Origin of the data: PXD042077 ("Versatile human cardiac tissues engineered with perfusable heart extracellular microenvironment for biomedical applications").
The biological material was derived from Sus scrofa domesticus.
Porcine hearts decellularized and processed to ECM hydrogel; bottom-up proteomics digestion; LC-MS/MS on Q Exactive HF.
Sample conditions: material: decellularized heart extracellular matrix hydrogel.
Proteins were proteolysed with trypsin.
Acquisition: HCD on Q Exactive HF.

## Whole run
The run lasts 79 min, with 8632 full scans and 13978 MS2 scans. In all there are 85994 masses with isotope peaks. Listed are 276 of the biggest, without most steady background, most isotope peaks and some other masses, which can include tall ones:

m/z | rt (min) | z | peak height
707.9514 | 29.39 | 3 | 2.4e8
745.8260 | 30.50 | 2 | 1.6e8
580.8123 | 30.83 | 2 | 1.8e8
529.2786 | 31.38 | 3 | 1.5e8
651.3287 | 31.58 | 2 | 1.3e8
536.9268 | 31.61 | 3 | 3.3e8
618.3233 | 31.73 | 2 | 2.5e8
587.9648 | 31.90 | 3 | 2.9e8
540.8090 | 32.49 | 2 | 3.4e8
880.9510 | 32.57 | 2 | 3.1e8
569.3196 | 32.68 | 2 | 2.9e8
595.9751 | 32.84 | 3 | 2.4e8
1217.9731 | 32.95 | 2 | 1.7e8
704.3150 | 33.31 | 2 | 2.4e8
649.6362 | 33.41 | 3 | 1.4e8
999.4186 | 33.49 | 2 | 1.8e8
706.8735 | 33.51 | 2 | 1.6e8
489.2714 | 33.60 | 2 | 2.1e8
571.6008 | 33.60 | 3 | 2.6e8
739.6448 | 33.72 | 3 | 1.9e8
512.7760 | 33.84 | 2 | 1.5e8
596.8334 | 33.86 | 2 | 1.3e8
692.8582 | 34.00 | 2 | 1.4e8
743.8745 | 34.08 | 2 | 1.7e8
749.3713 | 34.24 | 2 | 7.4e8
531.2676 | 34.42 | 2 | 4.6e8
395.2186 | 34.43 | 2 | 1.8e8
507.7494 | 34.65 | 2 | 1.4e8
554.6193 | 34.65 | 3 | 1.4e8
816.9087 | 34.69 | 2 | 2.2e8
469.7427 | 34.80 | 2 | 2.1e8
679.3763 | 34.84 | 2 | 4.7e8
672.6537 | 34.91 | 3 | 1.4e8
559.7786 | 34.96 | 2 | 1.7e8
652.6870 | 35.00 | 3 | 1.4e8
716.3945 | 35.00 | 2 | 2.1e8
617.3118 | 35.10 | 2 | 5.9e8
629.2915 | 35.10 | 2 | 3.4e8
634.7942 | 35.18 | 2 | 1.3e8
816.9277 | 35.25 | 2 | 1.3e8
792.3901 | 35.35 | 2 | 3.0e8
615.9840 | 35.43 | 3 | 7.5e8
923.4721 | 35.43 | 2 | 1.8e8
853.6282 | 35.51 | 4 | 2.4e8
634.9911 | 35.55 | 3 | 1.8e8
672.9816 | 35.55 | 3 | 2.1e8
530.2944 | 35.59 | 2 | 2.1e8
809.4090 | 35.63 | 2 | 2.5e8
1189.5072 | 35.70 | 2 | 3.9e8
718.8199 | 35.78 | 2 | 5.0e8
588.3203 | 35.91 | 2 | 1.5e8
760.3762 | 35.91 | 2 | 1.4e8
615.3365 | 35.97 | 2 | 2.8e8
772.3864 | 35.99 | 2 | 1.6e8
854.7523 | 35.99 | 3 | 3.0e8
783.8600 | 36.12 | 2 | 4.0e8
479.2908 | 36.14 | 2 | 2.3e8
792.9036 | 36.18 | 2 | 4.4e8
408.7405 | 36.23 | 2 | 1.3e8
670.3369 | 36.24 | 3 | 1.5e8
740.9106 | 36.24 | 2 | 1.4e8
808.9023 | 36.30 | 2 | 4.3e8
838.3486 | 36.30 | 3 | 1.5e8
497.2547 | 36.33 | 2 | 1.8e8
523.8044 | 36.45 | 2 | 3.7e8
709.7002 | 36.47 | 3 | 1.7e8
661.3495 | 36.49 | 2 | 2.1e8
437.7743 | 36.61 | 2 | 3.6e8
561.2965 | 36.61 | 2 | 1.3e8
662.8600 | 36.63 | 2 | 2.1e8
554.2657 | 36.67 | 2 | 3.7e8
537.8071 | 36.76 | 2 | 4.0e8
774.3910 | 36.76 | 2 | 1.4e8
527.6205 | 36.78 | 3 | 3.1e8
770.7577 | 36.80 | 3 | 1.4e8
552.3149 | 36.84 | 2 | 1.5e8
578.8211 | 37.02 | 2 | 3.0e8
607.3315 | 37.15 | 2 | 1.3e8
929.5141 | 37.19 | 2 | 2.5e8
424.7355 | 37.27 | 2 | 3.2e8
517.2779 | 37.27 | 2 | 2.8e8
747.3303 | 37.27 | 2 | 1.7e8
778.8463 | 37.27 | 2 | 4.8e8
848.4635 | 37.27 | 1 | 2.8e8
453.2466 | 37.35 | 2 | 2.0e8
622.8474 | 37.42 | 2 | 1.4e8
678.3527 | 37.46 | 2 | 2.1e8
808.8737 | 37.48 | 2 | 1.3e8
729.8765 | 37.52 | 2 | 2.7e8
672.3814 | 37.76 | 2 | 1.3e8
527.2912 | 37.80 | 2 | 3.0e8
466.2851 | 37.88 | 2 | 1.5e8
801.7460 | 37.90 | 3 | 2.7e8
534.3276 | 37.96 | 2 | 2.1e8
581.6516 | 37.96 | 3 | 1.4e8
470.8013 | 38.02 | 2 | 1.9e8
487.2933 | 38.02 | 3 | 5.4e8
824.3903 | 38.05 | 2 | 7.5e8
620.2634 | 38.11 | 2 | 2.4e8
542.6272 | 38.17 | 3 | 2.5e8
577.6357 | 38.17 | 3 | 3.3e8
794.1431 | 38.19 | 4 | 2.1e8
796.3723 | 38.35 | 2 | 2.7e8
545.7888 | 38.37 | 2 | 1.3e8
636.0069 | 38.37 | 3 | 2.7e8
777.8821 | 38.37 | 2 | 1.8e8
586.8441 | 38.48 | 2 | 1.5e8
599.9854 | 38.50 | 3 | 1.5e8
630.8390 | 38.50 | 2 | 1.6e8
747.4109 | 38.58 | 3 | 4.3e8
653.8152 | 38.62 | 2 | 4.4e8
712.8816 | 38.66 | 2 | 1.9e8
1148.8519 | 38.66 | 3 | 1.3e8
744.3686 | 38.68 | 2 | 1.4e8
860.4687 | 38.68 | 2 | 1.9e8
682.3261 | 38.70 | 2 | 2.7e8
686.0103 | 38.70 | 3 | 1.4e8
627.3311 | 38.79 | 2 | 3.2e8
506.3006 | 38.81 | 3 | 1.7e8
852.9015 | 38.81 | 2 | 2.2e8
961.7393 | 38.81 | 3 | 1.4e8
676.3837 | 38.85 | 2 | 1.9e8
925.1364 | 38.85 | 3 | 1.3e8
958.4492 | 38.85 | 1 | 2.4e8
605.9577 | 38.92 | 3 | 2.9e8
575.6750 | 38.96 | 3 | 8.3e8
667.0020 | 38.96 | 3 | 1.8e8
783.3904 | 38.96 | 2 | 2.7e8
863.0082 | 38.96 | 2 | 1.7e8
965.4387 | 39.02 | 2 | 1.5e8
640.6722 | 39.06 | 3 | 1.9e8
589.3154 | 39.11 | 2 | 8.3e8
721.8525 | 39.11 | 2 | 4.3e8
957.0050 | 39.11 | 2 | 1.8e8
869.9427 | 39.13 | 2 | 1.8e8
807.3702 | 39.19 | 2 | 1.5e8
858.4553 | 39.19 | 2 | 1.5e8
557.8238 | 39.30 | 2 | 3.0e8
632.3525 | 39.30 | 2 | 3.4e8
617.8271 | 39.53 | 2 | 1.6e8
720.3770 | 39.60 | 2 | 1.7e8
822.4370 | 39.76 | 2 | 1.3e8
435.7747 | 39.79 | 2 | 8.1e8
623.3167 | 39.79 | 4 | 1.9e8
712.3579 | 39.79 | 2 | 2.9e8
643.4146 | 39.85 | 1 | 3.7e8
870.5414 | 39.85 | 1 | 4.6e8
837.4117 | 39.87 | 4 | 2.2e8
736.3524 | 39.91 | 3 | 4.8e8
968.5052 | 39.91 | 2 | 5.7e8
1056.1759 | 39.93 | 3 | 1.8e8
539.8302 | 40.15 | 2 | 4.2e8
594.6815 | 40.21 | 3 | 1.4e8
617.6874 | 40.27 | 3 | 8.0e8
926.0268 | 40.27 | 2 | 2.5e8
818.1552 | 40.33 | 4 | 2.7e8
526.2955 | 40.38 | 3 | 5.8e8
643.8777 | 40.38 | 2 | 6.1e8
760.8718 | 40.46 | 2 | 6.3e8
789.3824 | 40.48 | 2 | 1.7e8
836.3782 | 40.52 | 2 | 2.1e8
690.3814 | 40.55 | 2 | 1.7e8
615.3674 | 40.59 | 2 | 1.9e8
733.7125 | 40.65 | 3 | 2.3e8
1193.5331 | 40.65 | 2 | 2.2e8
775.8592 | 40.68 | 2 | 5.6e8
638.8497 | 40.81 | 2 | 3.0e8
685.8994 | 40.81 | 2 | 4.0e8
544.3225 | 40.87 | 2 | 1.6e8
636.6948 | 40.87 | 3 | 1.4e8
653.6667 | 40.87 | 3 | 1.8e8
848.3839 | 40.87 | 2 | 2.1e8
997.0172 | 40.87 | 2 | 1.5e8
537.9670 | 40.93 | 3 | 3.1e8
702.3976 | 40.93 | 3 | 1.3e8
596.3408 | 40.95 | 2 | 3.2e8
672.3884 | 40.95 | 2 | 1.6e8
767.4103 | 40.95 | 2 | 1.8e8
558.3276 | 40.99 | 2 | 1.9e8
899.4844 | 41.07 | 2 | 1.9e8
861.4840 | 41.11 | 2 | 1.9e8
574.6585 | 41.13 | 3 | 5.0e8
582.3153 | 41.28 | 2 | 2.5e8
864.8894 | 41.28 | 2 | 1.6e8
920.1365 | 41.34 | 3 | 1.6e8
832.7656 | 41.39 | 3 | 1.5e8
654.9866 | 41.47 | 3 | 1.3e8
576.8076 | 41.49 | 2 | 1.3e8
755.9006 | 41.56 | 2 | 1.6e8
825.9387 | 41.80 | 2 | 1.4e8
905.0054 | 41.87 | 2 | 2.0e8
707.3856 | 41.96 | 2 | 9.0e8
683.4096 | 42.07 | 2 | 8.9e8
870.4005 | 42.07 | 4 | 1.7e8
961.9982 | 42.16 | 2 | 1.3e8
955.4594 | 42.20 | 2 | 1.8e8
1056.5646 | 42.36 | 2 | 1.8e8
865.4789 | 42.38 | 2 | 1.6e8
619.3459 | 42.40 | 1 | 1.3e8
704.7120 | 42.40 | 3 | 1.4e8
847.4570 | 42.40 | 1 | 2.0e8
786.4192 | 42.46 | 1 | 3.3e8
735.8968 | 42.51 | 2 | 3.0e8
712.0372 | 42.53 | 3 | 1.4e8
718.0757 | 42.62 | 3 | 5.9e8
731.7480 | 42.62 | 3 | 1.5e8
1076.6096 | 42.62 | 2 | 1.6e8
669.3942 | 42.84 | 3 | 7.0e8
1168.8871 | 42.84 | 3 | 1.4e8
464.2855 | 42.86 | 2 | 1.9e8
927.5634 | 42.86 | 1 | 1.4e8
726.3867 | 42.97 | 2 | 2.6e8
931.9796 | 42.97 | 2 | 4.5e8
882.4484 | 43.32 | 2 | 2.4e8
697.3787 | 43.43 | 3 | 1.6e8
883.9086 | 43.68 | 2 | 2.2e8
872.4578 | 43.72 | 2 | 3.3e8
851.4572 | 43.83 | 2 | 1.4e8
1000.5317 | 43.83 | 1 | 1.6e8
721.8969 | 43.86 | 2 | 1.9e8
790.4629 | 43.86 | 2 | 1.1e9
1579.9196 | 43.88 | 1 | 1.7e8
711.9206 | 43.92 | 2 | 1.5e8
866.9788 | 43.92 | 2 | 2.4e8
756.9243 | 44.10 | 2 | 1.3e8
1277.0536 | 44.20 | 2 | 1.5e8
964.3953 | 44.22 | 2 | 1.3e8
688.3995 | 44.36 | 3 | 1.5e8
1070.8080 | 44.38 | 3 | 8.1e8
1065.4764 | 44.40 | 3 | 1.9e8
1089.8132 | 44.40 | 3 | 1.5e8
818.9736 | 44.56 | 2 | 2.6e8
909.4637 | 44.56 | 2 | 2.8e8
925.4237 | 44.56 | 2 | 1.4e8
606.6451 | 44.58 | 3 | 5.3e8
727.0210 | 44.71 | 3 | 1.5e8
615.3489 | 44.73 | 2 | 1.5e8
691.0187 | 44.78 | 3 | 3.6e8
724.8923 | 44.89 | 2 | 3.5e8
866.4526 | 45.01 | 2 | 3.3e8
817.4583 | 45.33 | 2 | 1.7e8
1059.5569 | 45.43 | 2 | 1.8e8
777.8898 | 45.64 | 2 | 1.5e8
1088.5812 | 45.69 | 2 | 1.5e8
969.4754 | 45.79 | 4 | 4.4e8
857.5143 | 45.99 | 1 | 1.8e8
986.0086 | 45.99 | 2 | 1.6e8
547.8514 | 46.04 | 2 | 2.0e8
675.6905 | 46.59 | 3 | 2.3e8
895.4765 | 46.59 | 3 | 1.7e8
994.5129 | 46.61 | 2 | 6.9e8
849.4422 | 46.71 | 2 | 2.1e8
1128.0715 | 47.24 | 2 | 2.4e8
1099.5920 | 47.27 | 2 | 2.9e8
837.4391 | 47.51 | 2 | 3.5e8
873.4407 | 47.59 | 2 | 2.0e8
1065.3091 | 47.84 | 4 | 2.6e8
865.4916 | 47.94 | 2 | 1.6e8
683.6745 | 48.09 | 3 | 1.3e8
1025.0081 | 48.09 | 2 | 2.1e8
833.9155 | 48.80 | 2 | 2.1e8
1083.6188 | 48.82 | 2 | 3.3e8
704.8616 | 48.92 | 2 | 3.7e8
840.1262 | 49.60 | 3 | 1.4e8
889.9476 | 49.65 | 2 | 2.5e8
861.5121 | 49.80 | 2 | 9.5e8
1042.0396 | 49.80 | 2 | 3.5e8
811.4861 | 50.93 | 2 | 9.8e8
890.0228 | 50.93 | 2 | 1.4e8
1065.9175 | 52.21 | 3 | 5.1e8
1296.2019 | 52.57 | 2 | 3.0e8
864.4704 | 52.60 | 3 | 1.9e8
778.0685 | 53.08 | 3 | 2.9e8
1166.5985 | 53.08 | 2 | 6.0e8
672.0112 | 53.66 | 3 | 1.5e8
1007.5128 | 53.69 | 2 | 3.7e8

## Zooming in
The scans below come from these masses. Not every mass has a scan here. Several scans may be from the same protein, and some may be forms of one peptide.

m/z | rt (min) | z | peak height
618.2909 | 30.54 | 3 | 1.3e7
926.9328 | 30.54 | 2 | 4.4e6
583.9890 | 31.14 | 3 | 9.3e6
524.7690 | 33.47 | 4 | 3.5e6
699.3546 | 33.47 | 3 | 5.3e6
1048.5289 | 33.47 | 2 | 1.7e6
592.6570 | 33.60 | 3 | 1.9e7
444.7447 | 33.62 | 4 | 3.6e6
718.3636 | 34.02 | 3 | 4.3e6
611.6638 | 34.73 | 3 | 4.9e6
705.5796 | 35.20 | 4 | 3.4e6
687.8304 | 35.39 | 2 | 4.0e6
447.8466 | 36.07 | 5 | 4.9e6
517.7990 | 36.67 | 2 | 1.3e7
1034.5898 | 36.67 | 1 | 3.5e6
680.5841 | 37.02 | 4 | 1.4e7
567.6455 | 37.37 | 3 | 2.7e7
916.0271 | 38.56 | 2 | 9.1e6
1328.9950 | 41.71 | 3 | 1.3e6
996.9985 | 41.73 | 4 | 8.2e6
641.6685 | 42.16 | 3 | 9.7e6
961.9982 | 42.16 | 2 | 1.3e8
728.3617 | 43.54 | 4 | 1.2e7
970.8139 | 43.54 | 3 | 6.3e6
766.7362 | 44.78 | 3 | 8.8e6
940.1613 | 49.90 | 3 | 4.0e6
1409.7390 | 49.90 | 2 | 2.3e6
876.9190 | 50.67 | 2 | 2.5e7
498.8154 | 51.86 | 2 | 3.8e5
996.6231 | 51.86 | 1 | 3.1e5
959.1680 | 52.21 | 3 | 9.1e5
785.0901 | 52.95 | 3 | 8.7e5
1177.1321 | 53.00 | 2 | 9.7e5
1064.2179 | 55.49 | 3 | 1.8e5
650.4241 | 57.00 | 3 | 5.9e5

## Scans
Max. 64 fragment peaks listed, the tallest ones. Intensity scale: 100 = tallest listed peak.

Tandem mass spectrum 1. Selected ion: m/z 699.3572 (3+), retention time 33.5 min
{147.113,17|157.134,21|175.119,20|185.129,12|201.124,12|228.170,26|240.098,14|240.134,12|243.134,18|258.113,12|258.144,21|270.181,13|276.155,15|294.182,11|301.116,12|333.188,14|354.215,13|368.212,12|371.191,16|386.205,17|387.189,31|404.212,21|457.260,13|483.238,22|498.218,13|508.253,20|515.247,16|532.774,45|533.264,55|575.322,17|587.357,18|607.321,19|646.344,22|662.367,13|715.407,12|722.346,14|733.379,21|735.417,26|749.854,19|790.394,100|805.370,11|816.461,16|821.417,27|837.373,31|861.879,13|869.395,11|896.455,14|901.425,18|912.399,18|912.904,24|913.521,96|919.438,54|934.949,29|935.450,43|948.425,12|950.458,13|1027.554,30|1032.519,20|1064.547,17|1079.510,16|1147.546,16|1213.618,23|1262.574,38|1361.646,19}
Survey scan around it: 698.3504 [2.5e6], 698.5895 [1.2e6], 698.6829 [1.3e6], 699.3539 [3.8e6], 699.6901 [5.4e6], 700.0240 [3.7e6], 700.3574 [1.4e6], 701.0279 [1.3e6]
Ion assignments:
y1 +K: 147.113
y2 +E: 276.155
y3 +Q: 404.212
y4 +E: 533.264
y5 +L: 646.344
y6 +S: 733.379
y7 +G: 790.394
y8 +E: 919.438
y9 +L: 1032.519
y10 +D: 1147.546
y11 +D: 1262.574
y12 +V: 1361.646
y13++ +H: 749.854
y16++ +LEQ: 934.949
b2 +VK: 228.170
b6: 735.417
b6++: 368.212
b9 +VDD: 1064.547
b9++: 532.774
y2-H2O: 258.144
y3-H2O: 386.205
y3-NH3: 387.189
y4-H2O: 515.247
y8-H2O: 901.425
y9-NH3++: 508.253
y14-NH3++: 805.370
y15-H2O++: 869.395
b7-H2O: 816.461
int. SL: 201.124
int. LE: 243.134
int. LEQ: 371.191
y16++ isotope: 935.450
Matches: {"VKLEQHVDDLEGSLEQEK": "99%"}

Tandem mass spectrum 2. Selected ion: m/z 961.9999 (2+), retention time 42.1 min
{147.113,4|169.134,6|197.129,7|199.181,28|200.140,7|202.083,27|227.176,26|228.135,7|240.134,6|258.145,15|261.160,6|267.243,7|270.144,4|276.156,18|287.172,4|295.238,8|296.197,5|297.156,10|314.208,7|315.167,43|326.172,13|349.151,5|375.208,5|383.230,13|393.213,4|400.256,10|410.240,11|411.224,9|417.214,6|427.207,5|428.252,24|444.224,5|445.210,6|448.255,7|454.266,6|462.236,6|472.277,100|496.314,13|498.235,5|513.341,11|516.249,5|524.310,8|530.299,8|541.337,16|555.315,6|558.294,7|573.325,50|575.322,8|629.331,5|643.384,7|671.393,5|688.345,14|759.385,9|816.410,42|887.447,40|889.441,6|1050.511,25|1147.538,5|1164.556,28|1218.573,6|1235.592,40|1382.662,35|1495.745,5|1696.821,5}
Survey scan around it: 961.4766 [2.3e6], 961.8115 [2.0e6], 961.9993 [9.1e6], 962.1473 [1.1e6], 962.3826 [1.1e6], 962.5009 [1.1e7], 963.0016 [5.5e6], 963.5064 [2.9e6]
Ion assignments:
y1 +K: 147.113
y2 +E: 276.156
y4 +PV: 472.277
y5 +T: 573.325
y6 +D: 688.345
y7 +A: 759.385
y8 +G: 816.410
y9 +A: 887.447
y9++: 444.224
y10 +Y: 1050.511
y11 +N: 1164.556
y12 +A: 1235.592
y13 +F: 1382.662
y14 +L: 1495.745
y16 +SN: 1696.821
b2 +LL: 227.176
b3 +S: 314.208
b4 +N: 428.252
b5 +L: 541.337
y2-H2O: 258.145
y4-H2O: 454.266
y5-H2O: 555.315
y11-NH3: 1147.538
y12-NH3: 1218.573
b3-H2O: 296.197
b4-H2O: 410.240
b4-NH3: 411.224
b5-NH3: 524.310
a2: 199.181
a4: 400.256
a5: 513.341
int. PV-CO: 169.134
int. PV: 197.129
int. NL-CO: 200.140
int. SN: 202.083
int. NL: 228.135
int. LF: 261.160
int. LSN-H2O: 297.156
int. LSN: 315.167
int. PVE: 326.172
int. ANY: 349.151
int. SNLF: 462.236
Matches: {"LLSNLFANYAGADTPVEK": "99%"}

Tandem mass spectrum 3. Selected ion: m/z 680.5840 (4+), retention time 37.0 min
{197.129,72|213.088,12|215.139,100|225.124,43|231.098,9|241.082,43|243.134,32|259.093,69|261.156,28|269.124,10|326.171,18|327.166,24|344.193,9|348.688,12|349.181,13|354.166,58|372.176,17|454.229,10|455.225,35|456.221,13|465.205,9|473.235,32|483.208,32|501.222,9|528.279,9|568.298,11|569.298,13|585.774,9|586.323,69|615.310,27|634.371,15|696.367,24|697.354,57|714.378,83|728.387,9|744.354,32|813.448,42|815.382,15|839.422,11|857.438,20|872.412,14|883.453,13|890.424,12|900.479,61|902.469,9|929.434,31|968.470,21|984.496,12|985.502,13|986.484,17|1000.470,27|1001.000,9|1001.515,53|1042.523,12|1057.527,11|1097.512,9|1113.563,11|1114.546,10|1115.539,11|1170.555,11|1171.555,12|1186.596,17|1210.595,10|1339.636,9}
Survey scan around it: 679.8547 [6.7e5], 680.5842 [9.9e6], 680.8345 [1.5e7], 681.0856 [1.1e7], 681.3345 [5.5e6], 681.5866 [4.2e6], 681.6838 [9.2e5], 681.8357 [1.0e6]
Ion assignments:
y2 +NK: 261.156
b2 +EL: 243.134
b3 +E: 372.176
b4 +E: 501.222
b8: 986.484
y18-H2O++: 1001.000
b2-H2O: 225.124
b3-H2O: 354.166
b4-H2O: 483.208
b8-H2O: 968.470
b10-H2O: 1210.595
b11-H2O: 1339.636
a2: 215.139
int. ERLE: 528.279
Matches: {"ELEEISERLEEAGGATSVQIEM(cam)NK": "25%", "ELEEISERLEEAGGATSVQIE(cam)MNK": "10%"}
Too few site-determining ions to place the modification firmly.

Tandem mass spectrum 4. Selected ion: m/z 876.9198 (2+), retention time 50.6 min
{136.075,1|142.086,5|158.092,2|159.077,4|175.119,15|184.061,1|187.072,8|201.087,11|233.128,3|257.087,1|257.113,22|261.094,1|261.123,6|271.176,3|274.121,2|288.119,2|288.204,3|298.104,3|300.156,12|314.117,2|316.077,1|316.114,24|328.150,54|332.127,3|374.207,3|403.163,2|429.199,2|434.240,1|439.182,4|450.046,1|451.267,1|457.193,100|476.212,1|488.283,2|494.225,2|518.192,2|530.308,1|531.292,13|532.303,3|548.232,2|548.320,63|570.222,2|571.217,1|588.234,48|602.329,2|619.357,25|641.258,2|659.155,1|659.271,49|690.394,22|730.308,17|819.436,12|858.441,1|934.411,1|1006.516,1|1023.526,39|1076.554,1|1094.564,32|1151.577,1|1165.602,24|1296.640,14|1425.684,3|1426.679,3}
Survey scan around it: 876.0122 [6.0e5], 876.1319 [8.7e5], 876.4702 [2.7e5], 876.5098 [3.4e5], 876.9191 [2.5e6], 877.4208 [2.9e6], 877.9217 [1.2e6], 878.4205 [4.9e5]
Ion assignments:
y1 +R: 175.119
y2 +L: 288.204
y3 +Y: 451.267
y4 +P: 548.320
y5 +A: 619.357
y6 +A: 690.394
y7 +E: 819.436
y9 +FG: 1023.526
y10 +A: 1094.564
y11 +A: 1165.602
y12 +M: 1296.640
y13 +E: 1425.684
b1 +(ac)-V: 142.086
b2 +D: 257.113
b3 +A: 328.150
b4 +E: 457.193
b5 +M: 588.234
b6 +A: 659.271
b7 +A: 730.308
y1-NH3: 158.092
y2-NH3: 271.176
y3-NH3: 434.240
y4-H2O: 530.308
y4-NH3: 531.292
y5-NH3: 602.329
y8-H2O: 858.441
y10-H2O: 1076.554
b4-H2O: 439.182
b5-H2O: 570.222
b6-H2O: 641.258
a3: 300.156
a4: 429.199
int. DA-CO: 159.077
int. DA: 187.072
int. AE: 201.087
int. PY-CO: 233.128
int. PY: 261.123
int. MAA: 274.121
int. DAE-H2O: 298.104
int. AEM-H2O: 314.117
int. DAE: 316.114
int. AEM: 332.127
int. PYL: 374.207
int. AEMA: 403.163
immonium Y: 136.075
y13 isotope: 1426.679
Matches: {"(ac)-VDAEMAAFGEAAPYLR": "99%"}

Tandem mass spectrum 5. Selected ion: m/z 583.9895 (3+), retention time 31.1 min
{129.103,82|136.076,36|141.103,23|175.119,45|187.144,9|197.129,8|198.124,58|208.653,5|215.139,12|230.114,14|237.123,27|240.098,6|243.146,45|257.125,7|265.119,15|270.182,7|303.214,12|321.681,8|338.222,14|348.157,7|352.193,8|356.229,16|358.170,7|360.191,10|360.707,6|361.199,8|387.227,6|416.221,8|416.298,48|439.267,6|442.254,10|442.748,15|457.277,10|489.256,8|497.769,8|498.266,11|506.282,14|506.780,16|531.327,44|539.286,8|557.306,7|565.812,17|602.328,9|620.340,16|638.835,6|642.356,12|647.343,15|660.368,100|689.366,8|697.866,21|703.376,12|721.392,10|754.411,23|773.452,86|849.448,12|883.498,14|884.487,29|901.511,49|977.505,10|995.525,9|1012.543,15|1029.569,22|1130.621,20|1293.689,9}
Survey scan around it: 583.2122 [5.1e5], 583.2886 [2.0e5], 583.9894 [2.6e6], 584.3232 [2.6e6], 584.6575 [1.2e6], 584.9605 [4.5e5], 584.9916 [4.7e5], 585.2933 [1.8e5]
Ion assignments:
y1 +R: 175.119
y2 +K: 303.214
y3 +L: 416.298
y3++: 208.653
y4 +D: 531.327
y5 +E: 660.368
y6 +L: 773.452
y6++: 387.227
y7 +Q: 901.511
y8 +Q: 1029.569
y9 +T: 1130.621
y9++: 565.812
y10 +Y: 1293.689
y10++: 647.343
y11++ +T: 697.866
y12++ +L: 754.411
b2 +(cam)-GK: 243.146
b3 +L: 356.229
b4 +T: 457.277
b5 +Y: 620.340
b6 +T: 721.392
b6++: 361.199
b7 +Q: 849.448
b8 +Q: 977.505
b8++: 489.256
y5-H2O: 642.356
y5-H2O++: 321.681
y7-H2O: 883.498
y7-NH3: 884.487
y7-H2O++: 442.254
y7-NH3++: 442.748
y8-NH3: 1012.543
y8-H2O++: 506.282
y8-NH3++: 506.780
y10-NH3++: 638.835
b3-H2O: 338.222
b4-H2O: 439.267
b5-H2O: 602.328
b6-H2O: 703.376
b6-H2O++: 352.193
b7-H2O++: 416.221
int. LT-CO: 187.144
int. LT-H2O: 197.129
int. LT: 215.139
int. TQ: 230.114
int. TY-CO: 237.123
int. QQ: 257.125
int. TY: 265.119
int. TQQ: 358.170
immonium Y: 136.076
Matches: {"(cam)-GKLTYTQQLEDLKR": "70%"}

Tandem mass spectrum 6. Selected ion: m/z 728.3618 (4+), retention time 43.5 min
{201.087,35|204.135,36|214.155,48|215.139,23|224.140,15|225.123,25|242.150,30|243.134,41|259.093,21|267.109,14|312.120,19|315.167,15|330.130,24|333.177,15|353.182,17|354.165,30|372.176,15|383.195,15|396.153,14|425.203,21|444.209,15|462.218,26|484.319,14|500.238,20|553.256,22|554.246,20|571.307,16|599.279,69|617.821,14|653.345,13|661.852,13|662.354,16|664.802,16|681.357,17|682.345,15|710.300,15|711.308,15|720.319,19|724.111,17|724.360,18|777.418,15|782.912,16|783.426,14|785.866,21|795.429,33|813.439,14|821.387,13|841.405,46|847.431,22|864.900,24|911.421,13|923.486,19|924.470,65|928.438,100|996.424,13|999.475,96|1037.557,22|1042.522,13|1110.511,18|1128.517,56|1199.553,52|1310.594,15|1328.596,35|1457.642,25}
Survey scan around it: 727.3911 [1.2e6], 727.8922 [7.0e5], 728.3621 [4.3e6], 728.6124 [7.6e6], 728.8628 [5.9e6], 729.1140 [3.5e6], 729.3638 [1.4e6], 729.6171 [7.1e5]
Ion assignments:
y2 +GK: 204.135
y3 +E: 333.177
y4 +E: 462.218
y5 +H: 599.279
y7 +LE: 841.405
y8 +S: 928.438
y9 +A: 999.475
y9++: 500.238
y10 +E: 1128.517
y11 +A: 1199.553
y12 +E: 1328.596
y12++: 664.802
y13 +E: 1457.642
y14++ +L: 785.866
y15++ +A: 821.387
y16++ +S: 864.900
b2 +QL: 242.150
y3-H2O: 315.167
y4-H2O: 444.209
y10-H2O: 1110.511
y12-H2O: 1310.594
y13-H2O++: 720.319
b2-H2O: 224.140
b2-NH3: 225.123
b3-H2O: 353.182
b3-NH3: 354.165
b4-NH3: 425.203
b5-H2O: 553.256
b5-NH3: 554.246
b6-H2O: 681.357
b6-NH3: 682.345
b7-NH3: 795.429
b8-H2O: 923.486
b8-NH3: 924.470
b9-NH3: 1037.557
b12-H2O++: 661.852
b14-H2O++: 782.912
a2: 214.155
precursor-NH3++++: 724.111
int. EA: 201.087
int. LE-CO: 215.139
int. LE: 243.134
int. EE: 259.093
int. EH: 267.109
int. EAE-H2O: 312.120
int. EAE: 330.130
int. LEE: 372.176
int. EHE: 396.153
b12-H2O++ isotope: 662.354
precursor-NH3++++ isotope: 724.360
Matches: {"QLEAEKLELQSALEEAEASLEHEEGK": "99%"}

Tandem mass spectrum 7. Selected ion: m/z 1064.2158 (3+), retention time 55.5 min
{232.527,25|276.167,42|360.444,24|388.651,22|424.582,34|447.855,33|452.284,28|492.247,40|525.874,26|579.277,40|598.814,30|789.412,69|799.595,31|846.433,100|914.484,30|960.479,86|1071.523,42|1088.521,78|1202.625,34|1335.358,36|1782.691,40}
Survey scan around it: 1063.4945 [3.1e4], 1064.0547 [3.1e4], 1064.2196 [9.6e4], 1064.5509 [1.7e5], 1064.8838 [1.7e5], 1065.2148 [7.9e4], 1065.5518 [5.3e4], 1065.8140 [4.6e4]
Ion assignments:
y2 +TR: 276.167
y4 +SE: 492.247
y5 +S: 579.277
y7 +PL: 789.412
y8 +G: 846.433
y9 +N: 960.479
Matches: {"QSPVPILQGAAALADDLAEELQNGPLSSETR": "60%"}

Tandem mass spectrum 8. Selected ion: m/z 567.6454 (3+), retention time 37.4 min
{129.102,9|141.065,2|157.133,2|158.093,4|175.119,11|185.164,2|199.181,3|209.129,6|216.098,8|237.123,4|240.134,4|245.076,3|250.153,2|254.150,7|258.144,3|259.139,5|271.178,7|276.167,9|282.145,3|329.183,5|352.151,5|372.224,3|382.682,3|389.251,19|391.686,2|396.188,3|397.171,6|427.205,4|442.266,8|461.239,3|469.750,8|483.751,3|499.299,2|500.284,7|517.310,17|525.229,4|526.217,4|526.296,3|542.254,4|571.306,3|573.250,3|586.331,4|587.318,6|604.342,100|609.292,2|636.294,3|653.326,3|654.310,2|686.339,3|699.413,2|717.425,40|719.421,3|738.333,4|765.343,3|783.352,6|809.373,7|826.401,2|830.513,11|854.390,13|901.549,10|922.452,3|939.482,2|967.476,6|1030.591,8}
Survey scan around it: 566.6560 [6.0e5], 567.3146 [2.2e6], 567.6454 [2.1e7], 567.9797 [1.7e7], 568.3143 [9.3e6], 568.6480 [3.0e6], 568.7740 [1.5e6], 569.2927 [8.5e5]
Ion assignments: none made
Matches: unknown

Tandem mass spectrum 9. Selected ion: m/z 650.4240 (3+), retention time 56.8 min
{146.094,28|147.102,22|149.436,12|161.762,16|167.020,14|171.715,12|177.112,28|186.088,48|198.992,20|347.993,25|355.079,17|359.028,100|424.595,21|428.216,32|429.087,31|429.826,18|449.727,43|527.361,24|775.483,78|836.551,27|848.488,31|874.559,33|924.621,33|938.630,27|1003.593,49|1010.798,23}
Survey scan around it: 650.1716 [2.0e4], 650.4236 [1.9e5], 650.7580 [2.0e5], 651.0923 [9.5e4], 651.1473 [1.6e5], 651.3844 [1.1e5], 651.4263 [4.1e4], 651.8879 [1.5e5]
Ion assignments: none made
Matches: not identified

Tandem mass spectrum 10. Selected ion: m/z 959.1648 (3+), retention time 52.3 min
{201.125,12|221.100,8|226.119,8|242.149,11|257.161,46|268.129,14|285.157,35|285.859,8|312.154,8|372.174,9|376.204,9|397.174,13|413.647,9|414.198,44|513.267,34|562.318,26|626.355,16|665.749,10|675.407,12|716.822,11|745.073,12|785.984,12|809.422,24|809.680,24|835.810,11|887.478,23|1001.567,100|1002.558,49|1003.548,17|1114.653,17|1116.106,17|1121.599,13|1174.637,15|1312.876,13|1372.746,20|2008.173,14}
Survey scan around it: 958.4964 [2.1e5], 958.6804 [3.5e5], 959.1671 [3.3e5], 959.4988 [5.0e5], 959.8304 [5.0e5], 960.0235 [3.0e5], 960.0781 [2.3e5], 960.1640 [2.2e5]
Ion assignments:
y5: 562.318
y6 +I: 675.407
y9 +PTQ: 1001.567
y10 +L: 1114.653
y12 +EE: 1372.746
b2 +(cam)-NL: 285.157
b3 +E: 414.198
b4 +V: 513.267
b5 +L: 626.355
b7 +NF: 887.478
b2-NH3: 268.129
b3-NH3: 397.174
a2: 257.161
int. IS: 201.125
int. QI: 242.149
Matches: {"(cam)-NLEVLNFFNNQIEELPTQISSLQK": "35%"}

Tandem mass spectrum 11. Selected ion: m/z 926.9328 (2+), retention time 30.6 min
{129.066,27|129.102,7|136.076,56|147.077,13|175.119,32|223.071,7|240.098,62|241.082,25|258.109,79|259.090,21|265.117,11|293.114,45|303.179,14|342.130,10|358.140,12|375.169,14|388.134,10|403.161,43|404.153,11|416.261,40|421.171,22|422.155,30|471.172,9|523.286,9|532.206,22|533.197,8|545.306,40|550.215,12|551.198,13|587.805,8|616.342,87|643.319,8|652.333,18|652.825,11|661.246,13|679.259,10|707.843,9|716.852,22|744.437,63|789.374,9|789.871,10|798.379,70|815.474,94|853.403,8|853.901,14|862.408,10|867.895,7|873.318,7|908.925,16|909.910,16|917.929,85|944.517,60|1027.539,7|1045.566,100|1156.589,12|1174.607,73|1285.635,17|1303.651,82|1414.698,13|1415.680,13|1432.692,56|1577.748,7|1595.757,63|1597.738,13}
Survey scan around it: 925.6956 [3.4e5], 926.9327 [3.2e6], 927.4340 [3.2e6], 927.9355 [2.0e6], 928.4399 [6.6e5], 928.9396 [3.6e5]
Ion assignments:
y1 +R: 175.119
y2 +Q: 303.179
y3 +L: 416.261
y4 +E: 545.306
y5 +A: 616.342
y6 +K: 744.437
y7 +A: 815.474
y8 +E: 944.517
y9 +T: 1045.566
y9++: 523.286
y10 +E: 1174.607
y10++: 587.805
y11 +E: 1303.651
y11++: 652.333
y12 +E: 1432.692
y12++: 716.852
y13 +Y: 1595.757
y13++: 798.379
y14++ +Q: 862.408
b2 +EQ: 258.109
b3 +Y: 421.171
b4 +E: 550.215
b5 +E: 679.259
y10-H2O: 1156.589
y11-H2O: 1285.635
y11-H2O++: 643.319
y12-H2O++: 707.843
y13-H2O: 1577.748
y13-H2O++: 789.374
y13-NH3++: 789.871
y14-H2O++: 853.403
y14-NH3++: 853.901
b2-H2O: 240.098
b2-NH3: 241.082
b3-H2O: 403.161
b4-H2O: 532.206
b5-H2O: 661.246
precursor-H2O++: 917.929
int. EE: 259.090
int. YE-CO: 265.117
int. YE: 293.114
int. EEE: 388.134
int. YEE: 422.155
int. YEEE: 551.198
immonium Y: 136.076
Matches: {"EQYEEETEAKAELQR": "99%"}

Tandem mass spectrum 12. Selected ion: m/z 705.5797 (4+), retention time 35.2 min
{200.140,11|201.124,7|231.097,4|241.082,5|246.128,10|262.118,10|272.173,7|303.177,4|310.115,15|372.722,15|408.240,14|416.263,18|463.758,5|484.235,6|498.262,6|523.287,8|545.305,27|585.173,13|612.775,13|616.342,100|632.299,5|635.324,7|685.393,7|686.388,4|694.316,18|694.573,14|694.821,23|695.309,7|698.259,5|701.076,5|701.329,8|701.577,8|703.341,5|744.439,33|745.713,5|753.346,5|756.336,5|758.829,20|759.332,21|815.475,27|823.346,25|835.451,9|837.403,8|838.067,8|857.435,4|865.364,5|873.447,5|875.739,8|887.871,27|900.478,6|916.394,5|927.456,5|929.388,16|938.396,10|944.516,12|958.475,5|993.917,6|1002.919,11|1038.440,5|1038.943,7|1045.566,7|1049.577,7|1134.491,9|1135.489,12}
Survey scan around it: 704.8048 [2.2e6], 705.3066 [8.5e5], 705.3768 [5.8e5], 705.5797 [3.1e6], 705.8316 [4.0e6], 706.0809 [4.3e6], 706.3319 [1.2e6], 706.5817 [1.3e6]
Compared with scan 11, the neutral mass is about 966.44 Da heavier. The peaks in common include that scan's y3, y4, y5, y6, y7, y8, y9 and y9++.
Ion assignments:
y2 +QR: 303.177
y3 +L: 416.263
y4 +E: 545.305
y5 +A: 616.342
y6 +K: 744.439
y6++: 372.722
y7 +A: 815.475
y7++: 408.240
y8 +E: 944.516
y9 +T: 1045.566
y9++: 523.287
y18+++: 745.713
y20+++ +C(cam)D: 837.403
y21+++ +D: 875.739
b2 +(cam)-HD: 310.115
b4 +C(cam)D: 585.173
b5 +L: 698.259
b9++: 612.775
b10++ +Y: 694.316
b11++ +E: 758.829
b12++ +E: 823.346
b13++ +E: 887.871
b14++ +T: 938.396
b15++ +E: 1002.919
b16++ +A: 1038.440
y8-H2O++: 463.758
b14-H2O++: 929.388
b15-H2O++: 993.917
precursor-H2O++++: 701.076
precursor-NH3++++: 701.329
int. AK: 200.140
int. ET: 231.097
b10++ isotope: 694.821
precursor-NH3++++ isotope: 701.577
b11++ isotope: 759.332
b16++ isotope: 1038.943
Matches: {"(cam)-HDC(cam)DLLREQYEEETEAKAELQR": "60%", "H(cam)DC(cam)DLLREQYEEETEAKAELQR": "25%"}
Too few site-determining ions to place the modification firmly.

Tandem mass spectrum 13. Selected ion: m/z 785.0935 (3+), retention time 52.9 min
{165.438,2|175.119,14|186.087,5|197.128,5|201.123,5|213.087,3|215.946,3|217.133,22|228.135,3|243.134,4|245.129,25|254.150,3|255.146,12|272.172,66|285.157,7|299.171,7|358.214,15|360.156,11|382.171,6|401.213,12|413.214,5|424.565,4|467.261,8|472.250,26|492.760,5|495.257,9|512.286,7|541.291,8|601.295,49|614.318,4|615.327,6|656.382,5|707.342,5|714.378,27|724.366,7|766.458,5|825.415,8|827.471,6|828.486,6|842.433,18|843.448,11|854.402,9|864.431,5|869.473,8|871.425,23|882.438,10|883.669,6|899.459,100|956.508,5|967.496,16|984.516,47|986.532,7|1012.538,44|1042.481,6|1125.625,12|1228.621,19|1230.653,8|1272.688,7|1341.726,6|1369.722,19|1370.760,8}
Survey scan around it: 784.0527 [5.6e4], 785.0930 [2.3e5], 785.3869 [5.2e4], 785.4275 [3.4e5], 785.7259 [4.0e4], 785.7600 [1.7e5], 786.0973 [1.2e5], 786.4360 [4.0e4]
Ion assignments:
y1 +R: 175.119
y2 +P: 272.172
y3 +E: 401.213
y4 +A: 472.250
y5 +E: 601.295
y6 +I: 714.378
y7 +Q: 842.433
y8 +G: 899.459
y9 +L: 1012.538
y10 +L: 1125.625
y11 +F: 1272.688
y12 +P: 1369.722
b3 +VGA: 228.135
b4 +G: 285.157
b6 +NL: 512.286
b8 +PD: 724.366
b9 +F: 871.425
b10 +L: 984.516
b12 +PF: 1228.621
b13 +L: 1341.726
y2-NH3: 255.146
y7-NH3: 825.415
y7-NH3++: 413.214
y8-NH3: 882.438
b5-NH3: 382.171
b6-NH3: 495.257
b8-NH3: 707.342
b9-NH3: 854.402
b10-NH3: 967.496
int. GQ: 186.087
int. PD: 213.087
int. PF-CO: 217.133
int. IE: 243.134
int. PF: 245.129
int. LGQ: 299.171
int. FLP: 358.214
int. PDF: 360.156
Matches: {"VGAGNLPDFLPFLLGQIEAEPR": "99%"}

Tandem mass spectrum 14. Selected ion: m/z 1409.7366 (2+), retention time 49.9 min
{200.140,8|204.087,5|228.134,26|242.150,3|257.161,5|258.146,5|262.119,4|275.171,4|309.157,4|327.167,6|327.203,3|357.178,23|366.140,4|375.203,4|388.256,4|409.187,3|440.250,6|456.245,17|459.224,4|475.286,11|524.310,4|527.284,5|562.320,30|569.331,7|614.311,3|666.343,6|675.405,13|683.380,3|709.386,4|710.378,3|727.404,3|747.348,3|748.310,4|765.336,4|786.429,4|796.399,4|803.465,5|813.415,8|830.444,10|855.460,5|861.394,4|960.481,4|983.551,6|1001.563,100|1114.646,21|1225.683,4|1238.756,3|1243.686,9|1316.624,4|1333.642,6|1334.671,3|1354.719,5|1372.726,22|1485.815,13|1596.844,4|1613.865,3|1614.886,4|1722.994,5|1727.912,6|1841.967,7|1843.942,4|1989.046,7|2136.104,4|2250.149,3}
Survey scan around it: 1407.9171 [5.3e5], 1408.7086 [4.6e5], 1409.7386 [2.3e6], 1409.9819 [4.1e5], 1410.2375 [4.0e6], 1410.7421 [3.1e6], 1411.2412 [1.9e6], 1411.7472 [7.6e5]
Ion assignments:
y2 +QK: 275.171
y3 +L: 388.256
y4 +S: 475.286
y5 +S: 562.320
y6 +I: 675.405
y7 +Q: 803.465
y9 +PT: 1001.563
y10 +L: 1114.646
y11 +E: 1243.686
y12 +E: 1372.726
y13 +I: 1485.815
y14 +Q: 1613.865
y15 +N: 1727.912
y16 +N: 1841.967
y17 +F: 1989.046
y18 +F: 2136.104
y19 +N: 2250.149
b2 +NL: 228.134
b3 +E: 357.178
b4 +V: 456.245
b5 +L: 569.331
b6 +N: 683.380
b7 +F: 830.444
b11: 1333.642
y2-H2O: 257.161
y2-NH3: 258.146
y7-NH3: 786.429
y9-H2O: 983.551
y11-H2O: 1225.683
y12-H2O: 1354.719
y14-NH3: 1596.844
y15-H2O++: 855.460
b6-NH3: 666.343
b7-NH3: 813.415
b8-NH3: 960.481
b11-NH3: 1316.624
a2: 200.140
int. QI: 242.150
int. NF: 262.119
int. PTQ-H2O: 309.157
int. PTQ: 327.167
int. VLN: 327.203
int. LNF: 375.203
int. NFF: 409.187
int. LPTQ: 440.250
int. PTQIS: 527.284
int. PTQISS: 614.311
Matches: {"NLEVLNFFNNQIEELPTQISSLQK": "99%"}

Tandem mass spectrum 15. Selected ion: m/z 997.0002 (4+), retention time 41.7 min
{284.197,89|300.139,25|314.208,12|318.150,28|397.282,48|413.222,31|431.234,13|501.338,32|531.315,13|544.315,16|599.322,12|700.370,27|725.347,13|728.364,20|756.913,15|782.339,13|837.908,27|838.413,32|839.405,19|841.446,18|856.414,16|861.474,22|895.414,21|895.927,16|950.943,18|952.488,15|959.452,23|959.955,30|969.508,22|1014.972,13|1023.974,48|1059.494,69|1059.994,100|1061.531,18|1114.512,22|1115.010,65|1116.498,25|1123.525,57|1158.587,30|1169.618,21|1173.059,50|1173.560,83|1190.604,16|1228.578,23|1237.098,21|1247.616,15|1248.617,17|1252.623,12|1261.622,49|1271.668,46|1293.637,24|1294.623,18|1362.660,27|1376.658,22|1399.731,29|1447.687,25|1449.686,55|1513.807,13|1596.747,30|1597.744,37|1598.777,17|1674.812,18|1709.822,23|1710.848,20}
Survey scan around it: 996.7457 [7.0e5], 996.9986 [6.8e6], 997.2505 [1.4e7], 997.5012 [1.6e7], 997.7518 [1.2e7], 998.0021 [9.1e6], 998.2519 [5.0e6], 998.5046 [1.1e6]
Ion assignments:
y4: 501.338
y8: 1061.531
y9 +E: 1190.604
y10 +A: 1261.622
y11 +D: 1376.658
y12 +A: 1447.687
y14 +NL: 1674.812
y14++: 837.908
y15++ +D: 895.414
y16++ +Q: 959.452
y17++ +E: 1023.974
y18++ +A: 1059.494
y19++ +Q: 1123.525
y20++ +V: 1173.059
y21++ +Q: 1237.098
y22++ +L: 1293.637
b3 +MVS: 318.150
b4 +L: 431.234
b5 +L: 544.315
b10: 1158.587
b11 +L: 1271.668
b12 +Q: 1399.731
b12++: 700.370
b13++ +L: 756.913
b24++: 1362.660
y9-NH3: 1173.560
y16-NH3++: 950.943
y17-H2O++: 1014.972
y19-H2O++: 1114.512
y19-NH3++: 1115.010
y21-NH3++: 1228.578
b3-H2O: 300.139
b4-H2O: 413.222
b15-H2O++: 861.474
int. SLL: 314.208
y14++ isotope: 838.413
y16++ isotope: 959.955
y18++ isotope: 1059.994
Matches: {"MVSLLQEKNDLQLQVQAEQDNLADAEERC(cam)DQLIK": "99%"}

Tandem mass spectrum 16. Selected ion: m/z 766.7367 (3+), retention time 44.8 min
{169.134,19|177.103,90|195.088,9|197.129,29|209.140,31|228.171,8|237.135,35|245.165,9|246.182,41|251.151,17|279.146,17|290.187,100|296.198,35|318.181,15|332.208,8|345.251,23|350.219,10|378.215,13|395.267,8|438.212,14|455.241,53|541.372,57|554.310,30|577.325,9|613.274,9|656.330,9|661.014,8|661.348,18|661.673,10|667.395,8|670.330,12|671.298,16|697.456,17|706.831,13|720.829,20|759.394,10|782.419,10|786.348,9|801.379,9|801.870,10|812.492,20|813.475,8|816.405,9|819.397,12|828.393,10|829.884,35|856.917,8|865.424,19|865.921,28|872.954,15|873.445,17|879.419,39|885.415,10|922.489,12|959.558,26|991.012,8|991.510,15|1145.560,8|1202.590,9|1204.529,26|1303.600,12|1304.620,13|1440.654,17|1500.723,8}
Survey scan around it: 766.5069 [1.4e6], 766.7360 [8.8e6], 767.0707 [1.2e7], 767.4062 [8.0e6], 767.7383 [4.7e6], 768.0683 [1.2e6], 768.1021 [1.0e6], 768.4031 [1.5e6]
Ion assignments:
y2 +VK: 246.182
y3 +V: 345.251
y5 +PV: 541.372
y7 +GV: 697.456
y8 +D: 812.492
y9 +F: 959.558
y11++ +GH: 577.325
y15++: 816.405
y16++ +L: 872.954
y17++ +V: 922.489
y18++ +H: 991.012
y18+++: 661.014
b2 +(cam)-FL: 318.181
b3 +H: 455.241
b4 +V: 554.310
b5 +L: 667.395
b6 +D: 782.419
b9 +TFD: 1145.560
b10 +G: 1202.590
b11++ +H: 670.330
b13++ +FD: 801.379
b14++ +G: 829.884
b15++ +V: 879.419
y2-H2O: 228.171
a1: 177.103
a2: 290.187
int. VP-CO: 169.134
int. GH: 195.088
int. VP: 197.129
int. HV-CO: 209.140
int. HV: 237.135
int. LH: 251.151
int. VPV: 296.198
int. LHV: 350.219
int. VPVV: 395.267
y18+++ isotope: 661.348
y18++ isotope: 991.510
Matches: {"(cam)-FLHVLDTFDGHFDGVPVVVK": "60%"}

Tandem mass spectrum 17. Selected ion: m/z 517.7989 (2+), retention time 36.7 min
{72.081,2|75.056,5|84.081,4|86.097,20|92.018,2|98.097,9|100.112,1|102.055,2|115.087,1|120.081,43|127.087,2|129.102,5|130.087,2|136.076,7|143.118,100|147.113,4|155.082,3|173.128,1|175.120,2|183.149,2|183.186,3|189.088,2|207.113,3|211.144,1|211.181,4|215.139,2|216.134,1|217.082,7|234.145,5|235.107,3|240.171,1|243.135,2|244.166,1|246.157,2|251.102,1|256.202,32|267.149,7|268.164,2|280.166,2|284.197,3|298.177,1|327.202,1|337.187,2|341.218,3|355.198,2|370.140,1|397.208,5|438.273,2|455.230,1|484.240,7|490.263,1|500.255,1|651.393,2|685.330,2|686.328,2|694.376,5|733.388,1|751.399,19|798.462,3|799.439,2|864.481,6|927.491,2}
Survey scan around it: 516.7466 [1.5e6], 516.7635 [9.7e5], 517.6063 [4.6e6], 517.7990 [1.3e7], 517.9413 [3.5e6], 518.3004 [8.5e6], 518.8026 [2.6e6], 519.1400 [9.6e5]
Ion assignments:
y1 +K: 147.113
y2 +P: 244.166
y3 +P: 341.218
y7: 751.399
y8 +L: 864.481
b3 +GLL: 284.197
b7: 694.376
y1-H2O: 129.102
y1-NH3: 130.087
y7-H2O: 733.388
a2: 143.118
a3: 256.202
int. LE-CO: 215.139
int. LE: 243.135
immonium K-NH3: 84.081
immonium L/I: 86.097
immonium E: 102.055
Matches: {"GLLEPPSPPK": "95%"}

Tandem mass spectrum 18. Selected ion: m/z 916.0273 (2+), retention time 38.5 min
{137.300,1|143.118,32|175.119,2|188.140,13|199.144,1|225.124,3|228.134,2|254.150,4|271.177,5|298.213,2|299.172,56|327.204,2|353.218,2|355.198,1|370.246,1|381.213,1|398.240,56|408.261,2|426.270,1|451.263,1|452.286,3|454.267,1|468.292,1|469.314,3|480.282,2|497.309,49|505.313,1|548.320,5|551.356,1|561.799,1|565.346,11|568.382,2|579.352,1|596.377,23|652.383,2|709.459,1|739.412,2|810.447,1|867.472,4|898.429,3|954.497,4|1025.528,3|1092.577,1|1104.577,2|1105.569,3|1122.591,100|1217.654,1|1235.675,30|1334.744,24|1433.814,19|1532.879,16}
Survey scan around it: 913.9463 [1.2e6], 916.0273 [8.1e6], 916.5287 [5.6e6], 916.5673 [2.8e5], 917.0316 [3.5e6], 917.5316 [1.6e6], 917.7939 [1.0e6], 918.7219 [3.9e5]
Ion assignments: none made
Matches: no confident match

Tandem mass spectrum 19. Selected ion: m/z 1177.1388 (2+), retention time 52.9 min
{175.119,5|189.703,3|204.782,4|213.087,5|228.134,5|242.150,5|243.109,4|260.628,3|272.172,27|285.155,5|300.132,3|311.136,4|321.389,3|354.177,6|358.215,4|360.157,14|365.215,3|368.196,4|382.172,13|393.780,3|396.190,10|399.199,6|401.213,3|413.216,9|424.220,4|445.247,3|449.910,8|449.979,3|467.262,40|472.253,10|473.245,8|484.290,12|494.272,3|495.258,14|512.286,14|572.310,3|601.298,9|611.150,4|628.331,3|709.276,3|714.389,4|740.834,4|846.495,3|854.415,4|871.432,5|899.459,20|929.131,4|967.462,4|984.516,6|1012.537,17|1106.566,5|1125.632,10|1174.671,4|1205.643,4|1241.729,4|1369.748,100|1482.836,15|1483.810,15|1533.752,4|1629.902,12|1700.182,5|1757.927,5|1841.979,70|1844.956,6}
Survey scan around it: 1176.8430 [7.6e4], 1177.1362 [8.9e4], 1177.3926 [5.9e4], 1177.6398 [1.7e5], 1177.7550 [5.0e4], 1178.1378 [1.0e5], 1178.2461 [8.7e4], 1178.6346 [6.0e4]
The same neutral mass as scan 13, in a different charge state and at about the same time. Recurring here: scan 13's y2, y3, y4, y5, y8, y9, y10 and y12.
Ion assignments:
y1 +R: 175.119
y2 +P: 272.172
y3 +E: 401.213
y4 +A: 472.253
y5 +E: 601.298
y8 +GQI: 899.459
y9 +L: 1012.537
y10 +L: 1125.632
y12 +PF: 1369.748
y13 +L: 1482.836
y14 +F: 1629.902
y16 +PD: 1841.979
b3 +VGA: 228.134
b4 +G: 285.155
b5 +N: 399.199
b6 +L: 512.286
b9 +PDF: 871.432
b10 +L: 984.516
y11-NH3++: 628.331
b5-NH3: 382.172
b6-H2O: 494.272
b6-NH3: 495.258
b9-NH3: 854.415
a6: 484.290
int. PD: 213.087
int. QI: 242.150
int. AGN: 243.109
int. GAGN: 300.132
int. FLP: 358.215
int. PDF: 360.157
Matches: {"VGAGNLPDFLPFLLGQIEAEPR": "99%"}

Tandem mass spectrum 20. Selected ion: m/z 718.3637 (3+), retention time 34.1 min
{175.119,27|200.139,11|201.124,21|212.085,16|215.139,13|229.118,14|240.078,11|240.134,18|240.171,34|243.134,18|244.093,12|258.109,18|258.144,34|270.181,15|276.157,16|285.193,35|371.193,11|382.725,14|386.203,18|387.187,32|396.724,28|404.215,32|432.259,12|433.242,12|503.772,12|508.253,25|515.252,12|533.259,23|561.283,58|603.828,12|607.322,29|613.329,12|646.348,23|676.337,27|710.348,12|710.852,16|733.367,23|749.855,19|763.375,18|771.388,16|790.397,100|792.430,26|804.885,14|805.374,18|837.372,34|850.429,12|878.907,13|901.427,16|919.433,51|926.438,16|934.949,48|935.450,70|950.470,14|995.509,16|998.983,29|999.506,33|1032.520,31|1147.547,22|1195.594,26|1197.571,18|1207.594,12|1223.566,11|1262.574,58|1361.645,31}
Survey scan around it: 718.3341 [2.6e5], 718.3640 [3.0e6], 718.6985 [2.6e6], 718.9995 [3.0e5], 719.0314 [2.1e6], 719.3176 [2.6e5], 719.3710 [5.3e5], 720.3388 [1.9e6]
Against scan 1, the neutral mass is about 57.02 Da heavier. Recurring here: that scan's y7, y8, y9, y10, y11, y12, y13++ and y16++. Moved by the same mass, divided by the ion's charge: that scan's b2 to 285.193, b6 to 792.430, b6++ to 396.724, b9++ to 561.283.
Ion assignments:
y2 +EK: 276.157
y3 +Q: 404.215
y4 +E: 533.259
y5 +L: 646.348
y6 +S: 733.367
y7 +G: 790.397
y8 +E: 919.433
y9 +L: 1032.520
y10 +D: 1147.547
y11 +D: 1262.574
y12 +V: 1361.645
y13++ +H: 749.855
y16++ +LEQ: 934.949
y17++ +K: 998.983
b2 +(cam)-VK: 285.193
b6: 792.430
b6++: 396.724
b8++ +VD: 503.772
b9++ +D: 561.283
b12++ +LEG: 710.852
y2-H2O: 258.144
y3-H2O: 386.203
y3-NH3: 387.187
y4-H2O: 515.252
y8-H2O: 901.427
y9-NH3++: 508.253
y14-H2O++: 804.885
y14-NH3++: 805.374
y16-NH3++: 926.438
int. SL: 201.124
int. LE-CO: 215.139
int. DL: 229.118
int. LE: 243.134
int. EQ: 258.109
int. LEQ: 371.193
y16++ isotope: 935.450
Matches: {"(cam)-VKLEQHVDDLEGSLEQEK": "80%", "VK(cam)LEQHVDDLEGSLEQEK": "5%"}
Too few site-determining ions to place the modification firmly.

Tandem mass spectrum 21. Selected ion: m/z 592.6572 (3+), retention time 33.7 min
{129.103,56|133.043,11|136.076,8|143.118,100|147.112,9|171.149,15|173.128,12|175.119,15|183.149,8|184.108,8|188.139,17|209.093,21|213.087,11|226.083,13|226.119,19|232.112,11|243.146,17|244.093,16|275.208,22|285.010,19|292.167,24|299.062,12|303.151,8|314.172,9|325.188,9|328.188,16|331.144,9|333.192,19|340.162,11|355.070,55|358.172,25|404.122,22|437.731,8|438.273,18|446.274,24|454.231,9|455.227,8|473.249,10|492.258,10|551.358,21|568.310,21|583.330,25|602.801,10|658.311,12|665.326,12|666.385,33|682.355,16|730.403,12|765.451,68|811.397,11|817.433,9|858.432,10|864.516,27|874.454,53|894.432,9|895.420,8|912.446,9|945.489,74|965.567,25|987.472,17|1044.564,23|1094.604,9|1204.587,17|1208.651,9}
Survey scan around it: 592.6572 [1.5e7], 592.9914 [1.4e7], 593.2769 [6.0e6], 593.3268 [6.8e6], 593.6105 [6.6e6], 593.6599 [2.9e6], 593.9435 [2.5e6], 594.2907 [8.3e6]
Ion assignments:
y1 +K: 147.112
y2 +K: 275.208
y3 +Y: 438.273
y4 +L: 551.358
y5 +D: 666.385
y6 +V: 765.451
y7 +V: 864.516
y8 +T: 965.567
y9 +E: 1094.604
y10 +N: 1208.651
b2 +NK: 243.146
b3 +D: 358.172
b4 +P: 455.227
b5 +L: 568.310
b6 +N: 682.355
b7 +E: 811.397
b8 +T: 912.446
y1-H2O: 129.103
b2-NH3: 226.119
b3-H2O: 340.162
b6-NH3: 665.326
b8-H2O: 894.432
b8-NH3: 895.420
int. VVD: 314.172
int. PLN: 325.188
int. PLNE: 454.231
immonium Y: 136.076
Matches: {"NKDPLNETVVDLYKK": "99%"}
Likely co-fragmented peptide: VVESLDVGPDR/2 at m/z 593.31, with y1 175.119, b3 328.188, y6 658.311, y8 858.432, y9 987.472

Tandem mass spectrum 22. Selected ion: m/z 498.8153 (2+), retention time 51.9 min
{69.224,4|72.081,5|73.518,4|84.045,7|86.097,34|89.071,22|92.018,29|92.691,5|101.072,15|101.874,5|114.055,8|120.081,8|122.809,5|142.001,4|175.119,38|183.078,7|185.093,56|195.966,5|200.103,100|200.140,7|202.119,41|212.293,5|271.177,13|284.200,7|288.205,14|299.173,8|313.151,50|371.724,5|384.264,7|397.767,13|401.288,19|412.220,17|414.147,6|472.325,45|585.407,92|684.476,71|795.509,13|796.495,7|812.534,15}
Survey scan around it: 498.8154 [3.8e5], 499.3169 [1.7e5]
Ion assignments:
y1 +R: 175.119
y2 +L: 288.205
y3 +L: 401.288
y4 +A: 472.325
y5 +L: 585.407
y6 +V: 684.476
y7 +Q: 812.534
b1 +(ac)-A: 114.055
b2 +A: 185.093
b3 +Q: 313.151
b4 +V: 412.220
y2-NH3: 271.177
y3-NH3: 384.264
y7-NH3: 795.509
int. AQ: 200.103
int. VLA: 284.200
int. AQV: 299.173
immonium V: 72.081
immonium Q-NH3: 84.045
immonium L/I: 86.097
immonium Q: 101.072
Matches: {"(ac)-AAQVLALLR": "99%"}

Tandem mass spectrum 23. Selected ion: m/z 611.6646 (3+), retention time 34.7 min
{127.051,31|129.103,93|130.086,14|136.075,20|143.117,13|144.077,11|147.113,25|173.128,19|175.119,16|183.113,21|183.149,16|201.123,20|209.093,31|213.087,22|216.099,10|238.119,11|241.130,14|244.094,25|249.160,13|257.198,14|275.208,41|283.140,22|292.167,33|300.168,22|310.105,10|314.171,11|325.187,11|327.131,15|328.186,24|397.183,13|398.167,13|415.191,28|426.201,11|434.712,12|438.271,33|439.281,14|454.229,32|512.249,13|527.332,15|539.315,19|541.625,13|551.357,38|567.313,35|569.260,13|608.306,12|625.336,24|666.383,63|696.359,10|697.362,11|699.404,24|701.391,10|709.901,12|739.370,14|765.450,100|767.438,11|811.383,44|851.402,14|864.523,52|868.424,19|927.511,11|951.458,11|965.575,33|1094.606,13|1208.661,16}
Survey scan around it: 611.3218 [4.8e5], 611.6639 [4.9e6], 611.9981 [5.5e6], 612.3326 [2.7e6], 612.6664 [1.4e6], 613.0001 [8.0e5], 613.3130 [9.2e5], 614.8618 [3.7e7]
Against scan 21, the neutral mass is about 57.02 Da heavier. The peaks in common include that scan's y3, y4, y5, y6, y7, y8, y9 and y10. Moved by the same mass: that scan's b2 to 300.168, b3 to 415.191, b4 to 512.249, b5 to 625.336, b6 to 739.370.
Ion assignments:
y1 +K: 147.113
y2 +K: 275.208
y3 +Y: 438.271
y4 +L: 551.357
y5 +D: 666.383
y6 +V: 765.450
y7 +V: 864.523
y8 +T: 965.575
y9 +E: 1094.606
y10 +N: 1208.661
y12++ +PL: 709.901
b2 +(cam)-NK: 300.168
b3 +D: 415.191
b4 +P: 512.249
b5 +L: 625.336
b6 +N: 739.370
b7 +E: 868.424
b7++: 434.712
y1-H2O: 129.103
y1-NH3: 130.086
y2-H2O: 257.198
y5-NH3++: 325.187
y12-NH3++: 701.391
b2-NH3: 283.140
b3-H2O: 397.183
b3-NH3: 398.167
b5-NH3: 608.306
b7-NH3: 851.402
b7-NH3++: 426.201
b8-H2O: 951.458
a1: 144.077
int. TV-CO: 173.128
int. TV-H2O: 183.113
int. TV: 201.123
int. DP: 213.087
int. NE-CO: 216.099
int. NE: 244.094
int. YK: 292.167
int. VVD: 314.171
int. VDL: 328.186
int. PLNE: 454.229
immonium Y: 136.075
Matches: {"(cam)-NKDPLNETVVDLYKK": "70%"}

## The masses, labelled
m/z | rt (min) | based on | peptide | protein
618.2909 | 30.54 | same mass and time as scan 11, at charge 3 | EQYEEETEAKAELQR | MYH7
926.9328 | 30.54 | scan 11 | EQYEEETEAKAELQR | MYH7
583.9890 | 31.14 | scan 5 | (cam)-GKLTYTQQLEDLKR (uncertain) | MYH7, if the peptide is right
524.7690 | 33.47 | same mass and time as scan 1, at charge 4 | VKLEQHVDDLEGSLEQEK | MYH7
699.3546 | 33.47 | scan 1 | VKLEQHVDDLEGSLEQEK | MYH7
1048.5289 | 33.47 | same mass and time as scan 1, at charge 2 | VKLEQHVDDLEGSLEQEK | MYH7
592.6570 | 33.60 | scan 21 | NKDPLNETVVDLYKK | MYH7
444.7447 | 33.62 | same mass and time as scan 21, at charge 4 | NKDPLNETVVDLYKK | MYH7
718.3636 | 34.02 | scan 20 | (cam)-VKLEQHVDDLEGSLEQEK (site uncertain) | MYH7
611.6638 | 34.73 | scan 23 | (cam)-NKDPLNETVVDLYKK (uncertain) | MYH7, if the peptide is right
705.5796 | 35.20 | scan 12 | (cam)-HDC(cam)DLLREQYEEETEAKAELQR (site uncertain) | MYH7
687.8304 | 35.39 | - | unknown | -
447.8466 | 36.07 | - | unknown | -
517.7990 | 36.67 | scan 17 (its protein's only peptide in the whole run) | GLLEPPSPPK | Glutaminyl-peptide cyclotransferase-like protein (A0A8D1AQP6) (rests on one peptide)
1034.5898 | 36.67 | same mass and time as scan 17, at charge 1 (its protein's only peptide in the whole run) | GLLEPPSPPK | Glutaminyl-peptide cyclotransferase-like protein (A0A8D1AQP6) (rests on one peptide)
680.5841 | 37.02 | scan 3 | ELEEISERLEEAGGATSVQIEM(cam)NK (only a guess) | MYH7, if the peptide is right
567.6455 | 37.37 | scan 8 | unknown | -
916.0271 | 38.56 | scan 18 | unknown | -
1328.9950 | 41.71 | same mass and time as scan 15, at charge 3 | MVSLLQEKNDLQLQVQAEQDNLADAEERC(cam)DQLIK | MYH7
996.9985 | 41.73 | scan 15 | MVSLLQEKNDLQLQVQAEQDNLADAEERC(cam)DQLIK | MYH7
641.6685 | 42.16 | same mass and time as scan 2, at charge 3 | LLSNLFANYAGADTPVEK | MYH7
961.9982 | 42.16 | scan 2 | LLSNLFANYAGADTPVEK | MYH7
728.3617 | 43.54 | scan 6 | QLEAEKLELQSALEEAEASLEHEEGK | MYH7
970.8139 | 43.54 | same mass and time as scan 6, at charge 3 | QLEAEKLELQSALEEAEASLEHEEGK | MYH7
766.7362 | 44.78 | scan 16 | (cam)-FLHVLDTFDGHFDGVPVVVK (uncertain) | ITIH2, if the peptide is right
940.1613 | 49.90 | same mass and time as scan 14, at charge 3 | NLEVLNFFNNQIEELPTQISSLQK | RSU1
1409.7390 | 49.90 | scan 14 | NLEVLNFFNNQIEELPTQISSLQK | RSU1
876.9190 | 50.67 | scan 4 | (ac)-VDAEMAAFGEAAPYLR | MYH7
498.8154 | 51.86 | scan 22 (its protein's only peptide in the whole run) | (ac)-AAQVLALLR | PSMD5 (rests on one peptide)
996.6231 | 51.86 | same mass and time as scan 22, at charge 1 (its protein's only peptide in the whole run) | (ac)-AAQVLALLR | PSMD5 (rests on one peptide)
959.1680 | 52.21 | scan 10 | (cam)-NLEVLNFFNNQIEELPTQISSLQK (only a guess) | RSU1, if the peptide is right
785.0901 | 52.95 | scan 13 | VGAGNLPDFLPFLLGQIEAEPR | CAND2
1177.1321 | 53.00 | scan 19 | VGAGNLPDFLPFLLGQIEAEPR | CAND2
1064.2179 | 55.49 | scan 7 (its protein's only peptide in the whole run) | QSPVPILQGAAALADDLAEELQNGPLSSETR (uncertain) | MPP7, if the peptide is right (rests on one peptide)
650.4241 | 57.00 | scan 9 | unknown | -

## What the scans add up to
- Scans 1, 2, 4, 6, 11, 12, 15, 20 and 21: 8 peptides of Myosin-7 (MYH7, P79293). These scans cover residues 2-17, 597-611, 616-633, 877-910, 1025-1042, 1338-1359 and 1532-1557 of its 1935 residues. Scans 3, 5 and 23 may belong here too.